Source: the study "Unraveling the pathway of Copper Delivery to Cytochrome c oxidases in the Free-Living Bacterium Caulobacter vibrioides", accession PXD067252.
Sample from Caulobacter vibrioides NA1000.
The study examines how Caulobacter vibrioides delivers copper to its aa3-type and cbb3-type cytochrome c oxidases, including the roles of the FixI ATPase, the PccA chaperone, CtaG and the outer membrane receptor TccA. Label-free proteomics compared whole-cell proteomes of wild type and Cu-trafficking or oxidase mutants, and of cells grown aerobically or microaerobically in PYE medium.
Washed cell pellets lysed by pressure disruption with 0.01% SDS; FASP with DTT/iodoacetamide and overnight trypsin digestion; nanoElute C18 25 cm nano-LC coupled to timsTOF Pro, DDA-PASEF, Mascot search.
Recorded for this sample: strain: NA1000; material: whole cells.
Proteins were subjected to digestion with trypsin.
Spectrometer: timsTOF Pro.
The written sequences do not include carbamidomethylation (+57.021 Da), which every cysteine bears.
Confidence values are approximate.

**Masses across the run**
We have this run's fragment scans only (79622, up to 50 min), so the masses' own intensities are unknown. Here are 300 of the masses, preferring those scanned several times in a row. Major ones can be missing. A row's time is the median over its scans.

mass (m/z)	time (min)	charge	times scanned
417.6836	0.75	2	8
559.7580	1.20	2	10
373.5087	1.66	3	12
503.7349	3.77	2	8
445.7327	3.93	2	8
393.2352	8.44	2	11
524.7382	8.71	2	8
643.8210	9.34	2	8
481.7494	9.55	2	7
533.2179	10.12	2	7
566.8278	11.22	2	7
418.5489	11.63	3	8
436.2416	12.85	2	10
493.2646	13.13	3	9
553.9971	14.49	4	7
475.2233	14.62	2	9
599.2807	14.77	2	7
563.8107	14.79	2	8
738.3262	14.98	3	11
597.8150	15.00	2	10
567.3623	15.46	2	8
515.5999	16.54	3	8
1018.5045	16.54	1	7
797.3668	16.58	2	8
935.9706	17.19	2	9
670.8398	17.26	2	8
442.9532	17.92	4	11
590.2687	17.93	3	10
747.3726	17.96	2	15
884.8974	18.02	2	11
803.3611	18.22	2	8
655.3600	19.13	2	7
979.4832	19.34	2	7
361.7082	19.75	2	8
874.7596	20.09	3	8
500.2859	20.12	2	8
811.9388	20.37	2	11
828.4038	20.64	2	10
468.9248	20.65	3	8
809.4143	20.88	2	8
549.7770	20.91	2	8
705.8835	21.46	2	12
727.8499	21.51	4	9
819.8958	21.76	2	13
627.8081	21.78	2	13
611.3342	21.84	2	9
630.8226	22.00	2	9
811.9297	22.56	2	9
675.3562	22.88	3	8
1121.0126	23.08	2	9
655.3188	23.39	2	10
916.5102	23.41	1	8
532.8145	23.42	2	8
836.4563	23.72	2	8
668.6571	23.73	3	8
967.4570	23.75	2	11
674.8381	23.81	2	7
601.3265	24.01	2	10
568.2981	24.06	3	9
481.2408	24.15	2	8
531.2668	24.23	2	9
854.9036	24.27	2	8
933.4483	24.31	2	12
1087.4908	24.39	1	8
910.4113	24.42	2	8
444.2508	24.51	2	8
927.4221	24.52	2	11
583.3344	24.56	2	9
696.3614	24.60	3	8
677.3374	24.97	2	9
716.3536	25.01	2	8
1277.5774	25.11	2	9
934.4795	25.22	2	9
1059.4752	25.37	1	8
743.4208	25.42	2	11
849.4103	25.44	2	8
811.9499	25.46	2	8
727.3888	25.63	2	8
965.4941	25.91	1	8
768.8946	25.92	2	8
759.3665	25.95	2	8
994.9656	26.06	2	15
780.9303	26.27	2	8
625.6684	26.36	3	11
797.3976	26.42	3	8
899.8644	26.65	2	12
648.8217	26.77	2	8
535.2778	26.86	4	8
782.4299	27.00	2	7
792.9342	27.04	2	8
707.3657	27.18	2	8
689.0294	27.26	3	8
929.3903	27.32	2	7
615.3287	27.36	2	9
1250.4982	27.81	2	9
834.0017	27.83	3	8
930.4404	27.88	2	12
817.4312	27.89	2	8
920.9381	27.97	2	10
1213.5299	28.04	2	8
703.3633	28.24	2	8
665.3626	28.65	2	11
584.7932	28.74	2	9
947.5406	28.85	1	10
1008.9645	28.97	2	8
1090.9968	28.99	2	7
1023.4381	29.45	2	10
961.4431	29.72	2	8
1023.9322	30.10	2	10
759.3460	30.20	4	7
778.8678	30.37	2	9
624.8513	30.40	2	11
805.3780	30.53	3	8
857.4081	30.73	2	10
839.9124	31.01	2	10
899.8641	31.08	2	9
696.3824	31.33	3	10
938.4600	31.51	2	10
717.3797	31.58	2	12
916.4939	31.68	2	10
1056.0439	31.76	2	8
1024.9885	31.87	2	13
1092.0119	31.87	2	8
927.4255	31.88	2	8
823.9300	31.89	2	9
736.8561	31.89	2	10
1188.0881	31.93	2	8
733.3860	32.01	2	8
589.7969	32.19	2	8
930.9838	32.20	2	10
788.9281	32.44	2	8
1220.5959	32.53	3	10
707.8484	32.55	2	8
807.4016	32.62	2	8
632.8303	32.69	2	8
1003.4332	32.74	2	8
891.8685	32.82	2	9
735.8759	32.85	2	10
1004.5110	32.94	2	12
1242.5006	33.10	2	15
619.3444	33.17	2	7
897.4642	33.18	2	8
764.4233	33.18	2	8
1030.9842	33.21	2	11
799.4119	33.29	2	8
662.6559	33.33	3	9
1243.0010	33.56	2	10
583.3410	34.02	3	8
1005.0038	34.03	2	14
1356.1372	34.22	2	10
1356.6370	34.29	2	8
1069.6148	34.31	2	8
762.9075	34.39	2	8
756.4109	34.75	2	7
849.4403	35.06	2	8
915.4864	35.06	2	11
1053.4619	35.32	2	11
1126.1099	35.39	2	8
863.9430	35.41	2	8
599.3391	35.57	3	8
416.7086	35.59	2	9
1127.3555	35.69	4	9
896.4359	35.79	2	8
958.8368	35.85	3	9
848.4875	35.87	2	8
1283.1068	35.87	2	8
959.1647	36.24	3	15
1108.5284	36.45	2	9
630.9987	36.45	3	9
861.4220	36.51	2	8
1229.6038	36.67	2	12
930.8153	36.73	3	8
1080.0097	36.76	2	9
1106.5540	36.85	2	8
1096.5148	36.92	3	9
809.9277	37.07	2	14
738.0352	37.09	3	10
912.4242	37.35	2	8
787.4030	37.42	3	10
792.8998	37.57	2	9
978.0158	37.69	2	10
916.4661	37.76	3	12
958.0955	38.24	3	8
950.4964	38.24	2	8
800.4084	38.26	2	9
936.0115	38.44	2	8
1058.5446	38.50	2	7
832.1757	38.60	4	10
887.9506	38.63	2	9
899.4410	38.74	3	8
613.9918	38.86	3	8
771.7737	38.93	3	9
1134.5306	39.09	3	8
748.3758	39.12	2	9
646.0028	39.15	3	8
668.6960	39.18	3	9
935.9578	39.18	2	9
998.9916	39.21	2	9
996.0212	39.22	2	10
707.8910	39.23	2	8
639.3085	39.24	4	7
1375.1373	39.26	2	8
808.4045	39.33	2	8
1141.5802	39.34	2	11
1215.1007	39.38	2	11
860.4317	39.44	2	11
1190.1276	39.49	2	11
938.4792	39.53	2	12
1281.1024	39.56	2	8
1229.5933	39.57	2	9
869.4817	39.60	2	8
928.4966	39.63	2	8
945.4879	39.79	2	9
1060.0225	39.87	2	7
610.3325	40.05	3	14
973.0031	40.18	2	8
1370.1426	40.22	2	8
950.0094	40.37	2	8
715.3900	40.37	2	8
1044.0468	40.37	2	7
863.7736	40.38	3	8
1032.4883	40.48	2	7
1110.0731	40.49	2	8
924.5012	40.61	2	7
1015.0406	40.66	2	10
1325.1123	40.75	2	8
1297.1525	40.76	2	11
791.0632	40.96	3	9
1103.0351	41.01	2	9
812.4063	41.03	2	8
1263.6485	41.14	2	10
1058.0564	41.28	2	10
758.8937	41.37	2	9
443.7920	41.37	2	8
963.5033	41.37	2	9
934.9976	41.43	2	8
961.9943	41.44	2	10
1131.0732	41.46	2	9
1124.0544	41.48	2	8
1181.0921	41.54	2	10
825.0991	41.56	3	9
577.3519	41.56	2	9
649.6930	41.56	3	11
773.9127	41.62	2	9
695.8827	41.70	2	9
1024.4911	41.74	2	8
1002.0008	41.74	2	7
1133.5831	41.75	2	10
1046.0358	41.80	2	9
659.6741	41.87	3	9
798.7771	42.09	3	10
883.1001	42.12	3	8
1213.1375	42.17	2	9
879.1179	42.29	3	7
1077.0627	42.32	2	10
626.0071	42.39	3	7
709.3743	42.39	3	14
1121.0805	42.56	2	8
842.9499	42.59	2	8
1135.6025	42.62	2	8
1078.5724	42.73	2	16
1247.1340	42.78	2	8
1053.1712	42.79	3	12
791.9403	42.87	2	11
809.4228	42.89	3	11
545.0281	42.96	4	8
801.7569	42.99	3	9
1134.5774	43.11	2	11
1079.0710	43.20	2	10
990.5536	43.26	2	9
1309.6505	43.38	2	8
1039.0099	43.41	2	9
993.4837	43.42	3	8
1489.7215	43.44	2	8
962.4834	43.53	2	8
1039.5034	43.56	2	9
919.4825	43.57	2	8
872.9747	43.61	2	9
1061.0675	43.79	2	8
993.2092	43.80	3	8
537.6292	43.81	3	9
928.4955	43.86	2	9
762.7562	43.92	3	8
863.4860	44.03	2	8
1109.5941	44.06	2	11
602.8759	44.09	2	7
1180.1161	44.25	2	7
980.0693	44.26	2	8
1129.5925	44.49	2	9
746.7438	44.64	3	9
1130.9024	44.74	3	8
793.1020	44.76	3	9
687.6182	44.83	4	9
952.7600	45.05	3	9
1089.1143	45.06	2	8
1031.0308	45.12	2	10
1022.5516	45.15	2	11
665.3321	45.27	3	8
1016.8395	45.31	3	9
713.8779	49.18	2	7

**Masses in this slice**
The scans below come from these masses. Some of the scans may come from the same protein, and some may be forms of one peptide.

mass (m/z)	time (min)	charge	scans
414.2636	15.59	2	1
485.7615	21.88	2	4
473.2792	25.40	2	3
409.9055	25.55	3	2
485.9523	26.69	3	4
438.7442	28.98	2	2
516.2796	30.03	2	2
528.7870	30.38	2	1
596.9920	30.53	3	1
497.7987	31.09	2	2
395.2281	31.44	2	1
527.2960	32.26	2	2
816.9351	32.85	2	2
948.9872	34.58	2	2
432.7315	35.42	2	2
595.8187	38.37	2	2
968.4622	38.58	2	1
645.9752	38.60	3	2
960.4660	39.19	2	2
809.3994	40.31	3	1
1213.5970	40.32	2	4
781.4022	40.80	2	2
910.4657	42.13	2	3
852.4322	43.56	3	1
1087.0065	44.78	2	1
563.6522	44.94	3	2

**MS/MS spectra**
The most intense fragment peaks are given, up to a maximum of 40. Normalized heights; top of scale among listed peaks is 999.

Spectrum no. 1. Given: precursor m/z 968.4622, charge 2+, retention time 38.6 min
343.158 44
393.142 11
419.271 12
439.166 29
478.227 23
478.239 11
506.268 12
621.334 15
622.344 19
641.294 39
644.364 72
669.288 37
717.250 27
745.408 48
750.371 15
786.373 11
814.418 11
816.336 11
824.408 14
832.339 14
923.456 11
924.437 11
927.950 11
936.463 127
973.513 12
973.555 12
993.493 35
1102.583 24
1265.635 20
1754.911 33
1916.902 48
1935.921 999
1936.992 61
Proposed peptide: M(ox)YQYDLIDKEFLADR (90%)
Annotation: 993.493 y8; 439.166 b3; 717.250 b5; 750.371 y6; 621.334 y5

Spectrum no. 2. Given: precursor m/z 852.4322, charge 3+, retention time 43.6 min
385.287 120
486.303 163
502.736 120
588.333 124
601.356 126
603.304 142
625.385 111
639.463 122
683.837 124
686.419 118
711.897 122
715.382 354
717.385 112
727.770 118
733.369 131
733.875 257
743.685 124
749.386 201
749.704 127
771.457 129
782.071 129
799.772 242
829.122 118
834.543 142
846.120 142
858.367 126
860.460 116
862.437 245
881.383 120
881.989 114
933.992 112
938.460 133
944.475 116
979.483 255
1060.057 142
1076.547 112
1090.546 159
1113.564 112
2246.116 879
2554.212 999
Proposed peptide: LLREEGFVSDGYVDIFDGGPTLR (60%); alternatively other (40%)
Annotation: 715.382 y7; 862.437 y8; 486.303 y4; 1090.546 y10; 733.369 b13(2+); 683.837 b12(2+)

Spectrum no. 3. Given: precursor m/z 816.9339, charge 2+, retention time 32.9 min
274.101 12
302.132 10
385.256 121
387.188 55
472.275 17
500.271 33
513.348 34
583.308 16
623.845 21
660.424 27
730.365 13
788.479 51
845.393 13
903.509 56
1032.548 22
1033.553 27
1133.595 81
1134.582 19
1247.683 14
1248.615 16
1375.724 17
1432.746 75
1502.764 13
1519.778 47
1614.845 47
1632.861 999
Proposed peptide: LSGELTEDQFKPLR (99%)
Annotation: 1632.861 parent; 385.256 y3; 1133.595 y9; 1432.746 y12; 903.509 y7; 387.188 b4; 788.479 y6; 1519.778 y13; 513.348 y4; 500.271 b5; 1033.553 y8 isotope; 660.424 y5; 1032.548 y8; 623.845 y10(2+); 1375.724 y11; 472.275 a5; 1248.615 b11; 583.308 b6-H2O; 730.365 b7; 845.393 b8; 1502.764 y13-NH3; 274.101 SGE internal

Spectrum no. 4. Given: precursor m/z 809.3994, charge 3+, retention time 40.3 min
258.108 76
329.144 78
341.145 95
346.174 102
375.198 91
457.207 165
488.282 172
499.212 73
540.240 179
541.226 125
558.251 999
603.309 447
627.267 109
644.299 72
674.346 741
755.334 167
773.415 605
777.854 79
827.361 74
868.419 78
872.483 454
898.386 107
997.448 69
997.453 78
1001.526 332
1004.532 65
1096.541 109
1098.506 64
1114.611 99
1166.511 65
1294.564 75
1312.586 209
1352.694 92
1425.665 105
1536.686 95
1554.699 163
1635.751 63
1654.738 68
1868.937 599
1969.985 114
Proposed peptide: AQEQTPGDASAQQLEVVADLAER (99%)
Annotation: 558.251 b5; 674.346 y6; 773.415 y7; 1868.937 y18; 872.483 y8; 603.309 y5; 1001.526 y9; 1312.586 b13; 540.240 b5-H2O; 488.282 y4; 457.207 b4; 1554.699 b15; 541.226 b5-NH3; 1969.985 y19; 898.386 b9; 1425.665 b14; 1114.611 y10; 341.145 PGDA internal; 1536.686 b15-H2O; 375.198 y3; 329.144 b3; 258.108 QE internal; 1294.564 b13-H2O; 827.361 b8; 499.212 PGDASA internal; 1166.511 b12-H2O; 1635.751 b16-H2O

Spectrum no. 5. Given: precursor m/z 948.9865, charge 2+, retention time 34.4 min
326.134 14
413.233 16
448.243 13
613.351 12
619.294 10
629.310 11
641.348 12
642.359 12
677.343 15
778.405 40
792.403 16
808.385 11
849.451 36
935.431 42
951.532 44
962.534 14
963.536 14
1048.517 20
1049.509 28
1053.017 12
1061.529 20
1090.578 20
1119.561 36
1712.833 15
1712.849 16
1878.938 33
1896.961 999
Proposed peptide: LAEVDLHAIQTSGNCIR (99%)
Annotation: 1896.961 parent; 935.431 y8; 778.405 b7; 849.451 b8; 1119.561 y10; 1090.578 b10; 1048.517 y9; 413.233 b4; 792.403 y14(2+); 1712.833 y15; 963.536 b9 isotope; 962.534 b9; 641.348 b6; 613.351 a6; 619.294 y5

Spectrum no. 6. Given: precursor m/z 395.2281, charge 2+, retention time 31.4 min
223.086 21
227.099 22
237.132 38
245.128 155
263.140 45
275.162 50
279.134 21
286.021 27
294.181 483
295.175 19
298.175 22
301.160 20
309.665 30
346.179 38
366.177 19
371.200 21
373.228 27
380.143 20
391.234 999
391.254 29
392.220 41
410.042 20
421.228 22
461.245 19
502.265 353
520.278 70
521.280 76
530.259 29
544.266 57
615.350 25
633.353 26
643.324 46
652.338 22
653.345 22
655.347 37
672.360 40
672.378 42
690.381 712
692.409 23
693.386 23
Proposed peptide: VGLEPFK (99%)
Annotation: 391.234 y3; 690.381 y6; 294.181 y2; 502.265 y4-H2O; 245.128 PF internal; 520.278 y4; 615.350 y5-H2O

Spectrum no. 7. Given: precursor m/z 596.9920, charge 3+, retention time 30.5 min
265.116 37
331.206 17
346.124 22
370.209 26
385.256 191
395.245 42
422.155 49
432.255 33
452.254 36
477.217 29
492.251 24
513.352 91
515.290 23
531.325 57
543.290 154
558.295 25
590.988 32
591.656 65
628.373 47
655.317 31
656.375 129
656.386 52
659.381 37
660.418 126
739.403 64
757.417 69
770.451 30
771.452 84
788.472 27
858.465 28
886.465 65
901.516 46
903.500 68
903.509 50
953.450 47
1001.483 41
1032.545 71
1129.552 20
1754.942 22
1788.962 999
Compared with scan 3, this peptide measures about 156.10 Da heavier. The peaks in common include that scan's y3, y4, y5, y6, y7 and y8. Shifted by that mass: that scan's b4 to 543.290 (b5 here), b5 to 656.375 (b6 here), b7 to 886.465 (b8 here), b8 to 1001.483 (b9 here).
Proposed peptide: RLSGELTEDQFKPLR (99%)
Annotation: 1788.962 parent; 385.256 y3; 543.290 b5; 656.375 b6; 660.418 y5; 513.352 y4; 771.452 y6-NH3; 1032.545 y8; 757.417 b7; 886.465 b8; 739.403 b7-H2O; 903.509 y7; 1001.483 b9; 452.254 y7(2+); 590.988 parent-H2O(3+); 858.465 a8; 788.472 y6; 370.209 b7-H2O(2+); 558.295 y9-H2O(2+); 492.251 b9-H2O(2+); 515.290 a5; 346.124 TED internal; 1129.552 b10
Probably mixed in: YEELQVTVGR (2+, m/z 597.31): 331.206 y3; 422.155 b3; 432.255 y4; 531.325 y5; 659.381 y6; 901.516 y8

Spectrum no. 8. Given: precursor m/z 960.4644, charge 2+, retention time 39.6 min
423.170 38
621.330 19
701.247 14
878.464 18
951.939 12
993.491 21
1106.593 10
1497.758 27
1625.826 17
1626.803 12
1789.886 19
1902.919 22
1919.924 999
Relative to scan 1, the neutral mass is about 16.00 Da lighter. Recurring here: that scan's y5 and y8. Shifted by that mass: scan 1's b3 to 423.170, b5 to 701.247.
Proposed peptide: MYQYDLIDKEFLADR (90%)
Annotation: 1919.924 parent; 423.170 b3; 1497.758 y12; 993.491 y8; 621.330 y5; 878.464 y7; 1625.826 y13; 701.247 b5; 951.939 parent-NH3(2+); 1106.593 y9

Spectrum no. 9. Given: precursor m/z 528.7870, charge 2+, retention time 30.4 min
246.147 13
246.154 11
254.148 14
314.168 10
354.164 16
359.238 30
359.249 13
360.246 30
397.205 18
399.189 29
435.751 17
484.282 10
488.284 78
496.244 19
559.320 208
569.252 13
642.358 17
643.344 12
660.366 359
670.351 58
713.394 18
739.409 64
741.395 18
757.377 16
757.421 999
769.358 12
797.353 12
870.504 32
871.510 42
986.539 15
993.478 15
Proposed peptide: ADLPTAELAR (99%)
Annotation: 757.421 y7; 660.366 y6; 559.320 y5; 488.284 y4; 739.409 y7-H2O; 870.504 y8; 359.238 y3; 399.189 PTAE internal; 397.205 b4; 435.751 y8(2+); 642.358 y6-H2O; 643.344 y6-NH3; 246.154 y2; 314.168 AEL internal

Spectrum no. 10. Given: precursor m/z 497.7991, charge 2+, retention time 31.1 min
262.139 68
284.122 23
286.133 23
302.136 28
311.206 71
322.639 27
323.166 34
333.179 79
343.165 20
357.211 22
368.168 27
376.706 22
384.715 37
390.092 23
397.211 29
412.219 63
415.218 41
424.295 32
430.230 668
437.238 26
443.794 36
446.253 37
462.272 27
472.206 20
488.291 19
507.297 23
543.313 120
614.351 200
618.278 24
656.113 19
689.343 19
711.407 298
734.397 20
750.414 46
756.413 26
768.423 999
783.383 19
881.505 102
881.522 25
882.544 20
Proposed peptide: ILGPALPADK (99%)
Annotation: 768.423 y8; 430.230 y4; 711.407 y7; 614.351 y6; 543.313 y5; 881.505 y9; 333.179 y3; 262.139 y2; 412.219 y4-H2O; 750.414 y8-H2O; 384.715 y8(2+); 397.211 LPAD internal; 284.122 PAD internal

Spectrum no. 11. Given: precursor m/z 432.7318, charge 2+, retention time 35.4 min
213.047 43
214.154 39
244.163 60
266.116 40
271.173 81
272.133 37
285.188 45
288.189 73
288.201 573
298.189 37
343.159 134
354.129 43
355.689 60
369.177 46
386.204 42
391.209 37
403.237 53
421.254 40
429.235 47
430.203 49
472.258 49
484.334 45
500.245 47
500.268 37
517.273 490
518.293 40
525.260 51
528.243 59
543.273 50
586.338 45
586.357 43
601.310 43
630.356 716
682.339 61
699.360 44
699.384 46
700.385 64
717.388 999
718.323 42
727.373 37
Proposed peptide: FSLNDLR (99%)
Annotation: 717.388 y6; 630.356 y5; 288.201 y2; 517.273 y4; 343.159 LND internal; 271.173 y2-NH3; 500.245 y4-NH3; 699.384 y6-H2O; 386.204 y3-NH3

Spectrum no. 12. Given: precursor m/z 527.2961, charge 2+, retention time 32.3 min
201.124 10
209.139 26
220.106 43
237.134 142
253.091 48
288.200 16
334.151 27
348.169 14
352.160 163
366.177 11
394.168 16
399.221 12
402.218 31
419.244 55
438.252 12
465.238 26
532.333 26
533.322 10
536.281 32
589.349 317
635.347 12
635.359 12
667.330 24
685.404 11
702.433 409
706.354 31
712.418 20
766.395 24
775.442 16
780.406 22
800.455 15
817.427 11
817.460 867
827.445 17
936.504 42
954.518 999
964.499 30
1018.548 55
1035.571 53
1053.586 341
Proposed peptide: VHDIGLMLR (98%)
Annotation: 954.518 y8; 817.460 y7; 702.433 y6; 1053.586 parent; 589.349 y5; 352.160 b3; 237.134 b2; 419.244 y3; 253.091 HD internal; 936.504 y8-H2O; 402.218 y3-NH3; 334.151 b3-H2O; 465.238 b4; 209.139 a2; 532.333 y4; 766.395 b7; 288.200 y2; 399.221 DIGL internal; 635.347 b6; 366.177 HDI internal; 685.404 y6-NH3

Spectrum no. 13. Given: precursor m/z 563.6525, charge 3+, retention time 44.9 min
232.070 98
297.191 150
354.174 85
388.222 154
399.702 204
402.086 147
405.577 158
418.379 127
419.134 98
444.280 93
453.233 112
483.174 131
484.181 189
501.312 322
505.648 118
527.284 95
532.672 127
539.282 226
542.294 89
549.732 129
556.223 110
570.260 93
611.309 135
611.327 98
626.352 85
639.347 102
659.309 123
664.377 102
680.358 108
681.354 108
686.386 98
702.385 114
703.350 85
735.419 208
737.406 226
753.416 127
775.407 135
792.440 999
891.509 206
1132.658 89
Proposed peptide: VATAVDQLVGAYLNVR (90%)
Annotation: 792.440 y7; 501.312 y4; 539.282 b6-H2O; 735.419 y6; 891.509 y8; 775.407 y7-NH3; 664.377 y5; 1132.658 y10

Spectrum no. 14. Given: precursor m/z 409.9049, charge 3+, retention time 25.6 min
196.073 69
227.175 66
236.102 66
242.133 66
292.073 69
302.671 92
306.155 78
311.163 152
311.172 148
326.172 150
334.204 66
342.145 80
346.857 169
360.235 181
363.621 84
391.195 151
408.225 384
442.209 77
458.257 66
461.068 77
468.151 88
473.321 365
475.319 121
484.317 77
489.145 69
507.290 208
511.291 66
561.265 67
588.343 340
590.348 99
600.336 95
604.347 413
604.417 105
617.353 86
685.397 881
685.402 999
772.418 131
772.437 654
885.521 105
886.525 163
Proposed peptide: LTQLSPDLGKR (99%)
Annotation: 685.397 y6; 772.437 y7; 473.321 y4; 588.343 y5; 507.290 y9(2+); 360.235 y3; 326.172 b3-NH3; 885.521 y8; 334.204 y6-H2O(2+)

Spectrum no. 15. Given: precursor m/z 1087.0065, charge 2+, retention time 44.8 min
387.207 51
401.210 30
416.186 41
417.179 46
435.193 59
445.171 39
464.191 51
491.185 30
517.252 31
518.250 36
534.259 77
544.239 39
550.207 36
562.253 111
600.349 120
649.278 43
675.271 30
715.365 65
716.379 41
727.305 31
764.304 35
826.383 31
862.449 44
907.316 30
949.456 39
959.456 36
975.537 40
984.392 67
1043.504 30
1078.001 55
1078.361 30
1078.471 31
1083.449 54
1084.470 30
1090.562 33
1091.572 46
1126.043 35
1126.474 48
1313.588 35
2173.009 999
Proposed peptide: EEGFVSDGYVDIFDGGPTLR (90%)
Annotation: 2173.009 parent; 600.349 y6; 562.253 b5; 534.259 a5; 984.392 b9; 715.365 y7; 1078.001 parent-H2O(2+); 1083.449 b10; 862.449 y8; 649.278 b6; 975.537 y9; 445.171 b4-H2O; 544.239 b5-H2O; 949.456 y18-NH3(2+); 764.304 b7; 1090.562 y10

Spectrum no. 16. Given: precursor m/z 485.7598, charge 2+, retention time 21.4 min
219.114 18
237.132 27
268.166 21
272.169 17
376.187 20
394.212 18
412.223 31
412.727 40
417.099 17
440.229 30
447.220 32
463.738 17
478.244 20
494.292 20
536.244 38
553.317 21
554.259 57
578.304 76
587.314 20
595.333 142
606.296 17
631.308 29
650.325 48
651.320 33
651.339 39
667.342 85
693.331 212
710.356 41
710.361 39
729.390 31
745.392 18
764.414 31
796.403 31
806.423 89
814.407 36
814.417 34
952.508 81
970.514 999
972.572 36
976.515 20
Proposed peptide: FLDTYRR (99%)
Annotation: 970.514 parent; 693.331 y5-NH3; 595.333 y4; 806.423 y6-NH3; 578.304 y4-NH3; 710.356 y5; 536.244 DTYR internal; 412.223 y6(2+); 796.403 b6; 376.187 b3; 494.292 y3

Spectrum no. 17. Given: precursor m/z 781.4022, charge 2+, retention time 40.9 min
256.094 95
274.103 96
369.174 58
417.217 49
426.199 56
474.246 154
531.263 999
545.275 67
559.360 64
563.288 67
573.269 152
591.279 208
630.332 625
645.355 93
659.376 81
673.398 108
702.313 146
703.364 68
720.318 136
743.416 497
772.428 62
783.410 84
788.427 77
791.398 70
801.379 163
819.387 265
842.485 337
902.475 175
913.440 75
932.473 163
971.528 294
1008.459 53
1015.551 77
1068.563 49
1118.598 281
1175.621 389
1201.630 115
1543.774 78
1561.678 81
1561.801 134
Proposed peptide: DGTLGFEVIVGGGQGR (99%)
Annotation: 531.263 y6; 630.332 y7; 743.416 y8; 1175.621 y12; 842.485 y9; 971.528 y10; 1118.598 y11; 819.387 b8; 591.279 b6; 801.379 b8-H2O; 932.473 b9; 474.246 y5; 573.269 b6-H2O; 702.313 b7-H2O; 720.318 b7; 1561.801 parent; 274.103 b3; 256.094 b3-H2O; 791.398 a8; 369.174 b4-H2O; 426.199 b5-H2O; 417.217 y4

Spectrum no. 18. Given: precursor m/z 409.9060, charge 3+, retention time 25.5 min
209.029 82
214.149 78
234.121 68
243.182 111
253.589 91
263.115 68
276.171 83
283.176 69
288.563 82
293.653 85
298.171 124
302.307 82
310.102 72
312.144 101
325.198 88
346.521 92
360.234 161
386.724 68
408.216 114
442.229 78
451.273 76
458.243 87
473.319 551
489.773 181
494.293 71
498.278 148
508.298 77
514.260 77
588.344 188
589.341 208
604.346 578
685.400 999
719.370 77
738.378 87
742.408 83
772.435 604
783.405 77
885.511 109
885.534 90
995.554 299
The same precursor as scan 14 and at about the same time. The peaks in common include that scan's y3, y4, y5, y6, y7 and y8.
Proposed peptide: LTQLSPDLGKR (99%)
Annotation: 685.400 y6; 772.435 y7; 473.319 y4; 995.554 y9-H2O; 588.344 y5; 360.234 y3; 498.278 y9-H2O(2+); 885.511 y8; 386.724 y7(2+)

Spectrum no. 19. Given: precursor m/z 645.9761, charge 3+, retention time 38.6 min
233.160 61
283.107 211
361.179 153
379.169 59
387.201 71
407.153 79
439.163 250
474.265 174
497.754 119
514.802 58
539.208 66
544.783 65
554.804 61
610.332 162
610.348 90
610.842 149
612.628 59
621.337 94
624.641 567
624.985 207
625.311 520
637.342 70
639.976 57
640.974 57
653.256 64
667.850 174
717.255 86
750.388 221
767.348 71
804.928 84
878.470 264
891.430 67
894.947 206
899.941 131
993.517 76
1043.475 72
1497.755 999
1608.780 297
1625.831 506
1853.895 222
The same neutral mass as scan 1, at another charge and at about the same time. The peaks in common include scan 1's b3, b5, y5 and y6.
Proposed peptide: M(ox)YQYDLIDKEFLADR (99%)
Annotation: 1497.755 y12; 624.641 parent-CH4SO(3+); 1625.831 y13; 1608.780 y13-NH3; 878.470 y7; 439.163 b3; 750.388 y6; 283.107 a2; 894.947 y14(2+); 474.265 y4; 667.850 y11(2+); 610.332 y10(2+); 361.179 y3; 621.337 y5; 717.255 b5; 407.153 QYD internal; 993.517 y8; 544.783 y9-H2O(2+); 653.256 b5-CH4SO; 639.976 parent-H2O(3+)

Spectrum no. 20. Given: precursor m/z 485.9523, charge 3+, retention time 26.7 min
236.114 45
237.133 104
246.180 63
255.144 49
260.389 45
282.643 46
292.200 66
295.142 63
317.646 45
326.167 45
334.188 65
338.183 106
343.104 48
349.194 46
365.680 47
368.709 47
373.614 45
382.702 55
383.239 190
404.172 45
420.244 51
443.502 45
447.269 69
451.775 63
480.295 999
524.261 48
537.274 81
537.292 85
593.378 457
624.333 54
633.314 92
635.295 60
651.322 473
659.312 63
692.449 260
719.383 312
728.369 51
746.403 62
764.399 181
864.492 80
Proposed peptide: VTHAQNLVLPHVK (99%)
Annotation: 480.295 y4; 651.322 b6; 593.378 y5; 692.449 y6; 383.239 y3; 764.399 b7; 338.183 b3; 237.133 HV internal; 633.314 b6-H2O; 537.274 b5; 447.269 VLPH internal; 334.188 PHV internal; 246.180 y2; 451.775 y8-NH3(2+); 746.403 b7-H2O; 382.702 b7(2+); 317.646 b6-NH3(2+); 326.167 b6(2+)

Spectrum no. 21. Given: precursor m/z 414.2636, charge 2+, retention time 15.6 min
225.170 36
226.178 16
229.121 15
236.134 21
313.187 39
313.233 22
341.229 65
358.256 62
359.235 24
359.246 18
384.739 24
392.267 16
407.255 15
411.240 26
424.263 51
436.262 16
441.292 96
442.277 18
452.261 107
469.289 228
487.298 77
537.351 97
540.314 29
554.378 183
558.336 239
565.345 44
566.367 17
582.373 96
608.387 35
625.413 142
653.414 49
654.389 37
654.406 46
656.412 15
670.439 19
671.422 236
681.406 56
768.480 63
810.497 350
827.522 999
Proposed peptide: RLAQIAR (99%)
Annotation: 827.522 parent; 558.336 y5; 671.422 y6; 469.289 b4; 554.378 a5; 625.413 a6; 452.261 b4-NH3; 582.373 b5; 441.292 a4; 487.298 y4; 341.229 b3; 653.414 b6; 565.345 b5-NH3; 313.187 LAQ internal; 654.389 y6-NH3; 359.235 y3; 313.233 a3

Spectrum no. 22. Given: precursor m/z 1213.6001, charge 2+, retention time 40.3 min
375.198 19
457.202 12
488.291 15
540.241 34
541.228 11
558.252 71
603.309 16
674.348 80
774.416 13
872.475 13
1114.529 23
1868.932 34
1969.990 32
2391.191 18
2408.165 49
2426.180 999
The same neutral mass as scan 4, at another charge and at about the same time. Recurring here: that scan's b4, b5, y3, y5, y6, y8, y18 and y19.
Proposed peptide: AQEQTPGDASAQQLEVVADLAER (90%)
Annotation: 2426.180 parent; 674.348 y6; 558.252 b5; 540.241 b5-H2O; 1868.932 y18; 1969.990 y19; 375.198 y3; 603.309 y5; 872.475 y8; 457.202 b4; 541.228 b5-NH3

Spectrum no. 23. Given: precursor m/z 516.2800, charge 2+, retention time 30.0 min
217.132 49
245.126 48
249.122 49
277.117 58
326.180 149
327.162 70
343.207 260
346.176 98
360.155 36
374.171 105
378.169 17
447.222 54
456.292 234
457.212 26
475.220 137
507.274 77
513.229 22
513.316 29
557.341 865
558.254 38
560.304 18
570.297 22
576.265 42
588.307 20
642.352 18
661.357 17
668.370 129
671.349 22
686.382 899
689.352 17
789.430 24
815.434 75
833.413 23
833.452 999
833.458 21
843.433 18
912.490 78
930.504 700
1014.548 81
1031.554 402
Proposed peptide: TPFETLPAR (99%)
Annotation: 833.452 y7; 686.382 y6; 557.341 y5; 930.504 y8; 1031.554 parent; 343.207 y3; 456.292 y4; 326.180 y3-NH3; 475.220 b4; 668.370 y6-H2O; 374.171 PFE internal; 346.176 b3; 912.490 y8-H2O; 507.274 parent-H2O(2+); 815.434 y7-H2O; 277.117 FE internal; 447.222 a4; 217.132 PF-CO internal; 249.122 FE-CO internal; 245.126 PF internal; 576.265 b5; 558.254 b5-H2O; 360.155 FET-H2O internal; 457.212 b4-H2O; 588.307 PFETL internal; 378.169 FET internal; 661.357 a6; 689.352 b6

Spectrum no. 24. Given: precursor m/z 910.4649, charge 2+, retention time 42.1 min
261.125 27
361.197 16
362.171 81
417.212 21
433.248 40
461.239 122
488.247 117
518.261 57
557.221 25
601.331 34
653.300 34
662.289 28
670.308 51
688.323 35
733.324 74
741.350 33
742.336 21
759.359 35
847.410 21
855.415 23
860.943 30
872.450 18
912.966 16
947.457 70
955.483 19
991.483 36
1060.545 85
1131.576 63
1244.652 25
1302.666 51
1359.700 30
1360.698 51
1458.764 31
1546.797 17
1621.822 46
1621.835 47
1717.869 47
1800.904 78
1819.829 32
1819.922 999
Proposed peptide: TPYVGPTINEFLPTDR (90%)
Annotation: 1819.922 parent; 461.239 b4; 488.247 y4; 362.171 b3; 518.261 b5; 1302.666 y11; 1621.822 y14; 433.248 a4; 991.483 y8; 601.331 y5; 1458.764 y13; 1359.700 y12; 417.212 PYVG internal

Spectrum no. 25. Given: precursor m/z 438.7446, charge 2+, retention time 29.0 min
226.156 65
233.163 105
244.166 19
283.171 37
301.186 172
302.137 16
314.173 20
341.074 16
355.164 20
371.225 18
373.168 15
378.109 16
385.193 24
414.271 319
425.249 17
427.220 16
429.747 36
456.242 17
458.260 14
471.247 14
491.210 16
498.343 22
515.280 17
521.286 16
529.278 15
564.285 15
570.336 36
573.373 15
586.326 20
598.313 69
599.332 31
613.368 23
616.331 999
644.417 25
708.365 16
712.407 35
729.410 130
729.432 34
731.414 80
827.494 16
Proposed peptide: FISDLGPK (99%)
Annotation: 616.331 y6; 414.271 y4; 301.186 y3; 729.410 y7; 233.163 a2; 226.156 y2-H2O; 244.166 y2

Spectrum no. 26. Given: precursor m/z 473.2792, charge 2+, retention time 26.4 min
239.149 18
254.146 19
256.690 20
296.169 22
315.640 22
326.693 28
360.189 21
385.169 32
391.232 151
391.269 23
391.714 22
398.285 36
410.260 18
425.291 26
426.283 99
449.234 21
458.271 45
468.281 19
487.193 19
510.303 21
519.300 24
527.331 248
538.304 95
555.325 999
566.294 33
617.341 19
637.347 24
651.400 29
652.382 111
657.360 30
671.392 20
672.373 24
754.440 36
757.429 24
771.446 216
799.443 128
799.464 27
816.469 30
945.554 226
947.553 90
Proposed peptide: RVGLEPFK (95%)
Annotation: 555.325 b5; 527.331 a5; 945.554 parent; 771.446 y7-H2O; 391.232 y3; 799.443 b7; 652.382 b6; 426.283 b4; 538.304 b5-NH3; 398.285 a4; 326.693 b6(2+); 672.373 y6-H2O; 296.169 b3-NH3; 391.714 b7-NH3(2+); 239.149 b2-NH3

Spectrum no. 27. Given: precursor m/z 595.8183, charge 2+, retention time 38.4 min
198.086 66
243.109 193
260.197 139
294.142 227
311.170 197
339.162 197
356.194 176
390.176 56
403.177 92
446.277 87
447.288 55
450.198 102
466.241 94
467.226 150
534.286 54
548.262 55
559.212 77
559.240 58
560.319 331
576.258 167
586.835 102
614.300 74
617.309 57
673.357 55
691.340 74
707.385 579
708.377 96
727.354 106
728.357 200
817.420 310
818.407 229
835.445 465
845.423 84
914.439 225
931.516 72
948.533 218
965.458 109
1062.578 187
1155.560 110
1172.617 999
Proposed peptide: QNIQFNWIK (99%)
Annotation: 707.385 y5; 835.445 y6; 560.319 y4; 948.533 y7; 339.162 b3-NH3; 243.109 b2; 1062.578 y8; 356.194 b3; 576.258 QFNW internal; 467.226 b4-NH3; 260.197 y2; 727.354 b6-H2O; 466.241 b4-H2O; 446.277 y3; 614.300 b5-NH3; 931.516 y7-NH3; 390.176 QFN internal

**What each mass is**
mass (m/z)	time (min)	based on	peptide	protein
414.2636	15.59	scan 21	RLAQIAR	cysI
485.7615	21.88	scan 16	FLDTYRR	cysI
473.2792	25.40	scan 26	RVGLEPFK	cysI
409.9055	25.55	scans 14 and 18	LTQLSPDLGKR	Arginine N-succinyltransferase, beta chain (A0A0H3C7E0)
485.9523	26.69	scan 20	VTHAQNLVLPHVK	cysI
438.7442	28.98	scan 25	FISDLGPK	Arginine N-succinyltransferase, beta chain (A0A0H3C7E0)
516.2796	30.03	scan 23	TPFETLPAR	cysI
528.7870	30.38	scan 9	ADLPTAELAR	cysI
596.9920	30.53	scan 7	RLSGELTEDQFKPLR	cysI
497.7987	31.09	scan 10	ILGPALPADK	cysI
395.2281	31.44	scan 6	VGLEPFK	cysI
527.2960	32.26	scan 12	VHDIGLMLR	cysI
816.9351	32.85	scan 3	LSGELTEDQFKPLR	cysI
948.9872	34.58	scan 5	LAEVDLHAIQTSGNCIR	cysI
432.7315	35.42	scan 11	FSLNDLR	cysI
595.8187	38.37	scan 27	QNIQFNWIK	cysI
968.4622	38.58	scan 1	M(ox)YQYDLIDKEFLADR	cysI
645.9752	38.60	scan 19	M(ox)YQYDLIDKEFLADR	cysI
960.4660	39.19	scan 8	MYQYDLIDKEFLADR	cysI
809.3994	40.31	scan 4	AQEQTPGDASAQQLEVVADLAER	cysI
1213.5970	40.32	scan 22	AQEQTPGDASAQQLEVVADLAER	cysI
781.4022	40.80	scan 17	DGTLGFEVIVGGGQGR	cysI
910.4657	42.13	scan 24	TPYVGPTINEFLPTDR	cysI
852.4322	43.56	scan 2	LLREEGFVSDGYVDIFDGGPTLR (uncertain)	Arginine N-succinyltransferase, beta chain (A0A0H3C7E0), if the peptide is right
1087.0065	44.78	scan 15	EEGFVSDGYVDIFDGGPTLR	Arginine N-succinyltransferase, beta chain (A0A0H3C7E0)
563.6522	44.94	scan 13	VATAVDQLVGAYLNVR	cysI

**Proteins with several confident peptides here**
- Scans 1, 3, 4, 5, 6, 7, 8, 9, 10, 11, 12, 13, 16, 17, 19, 20, 21, 22, 23, 24, 26 and 27: 19 peptides of Sulfite reductase, beta subunit (cysI, A0A0H3C5T3). These scans cover residues 1-15, 26-40, 70-76, 89-97, 108-124, 182-190, 194-225, 279-288, 296-304, 343-385, 500-525 and 531-544 of its 552 residues.
- Scans 14, 15, 18 and 25: 3 peptides of Arginine N-succinyltransferase, beta chain (CCNA_00617, A0A0H3C7E0). These scans cover residues 106-116, 214-221 and 253-272 of its 347 residues. Scan 2 may belong here too.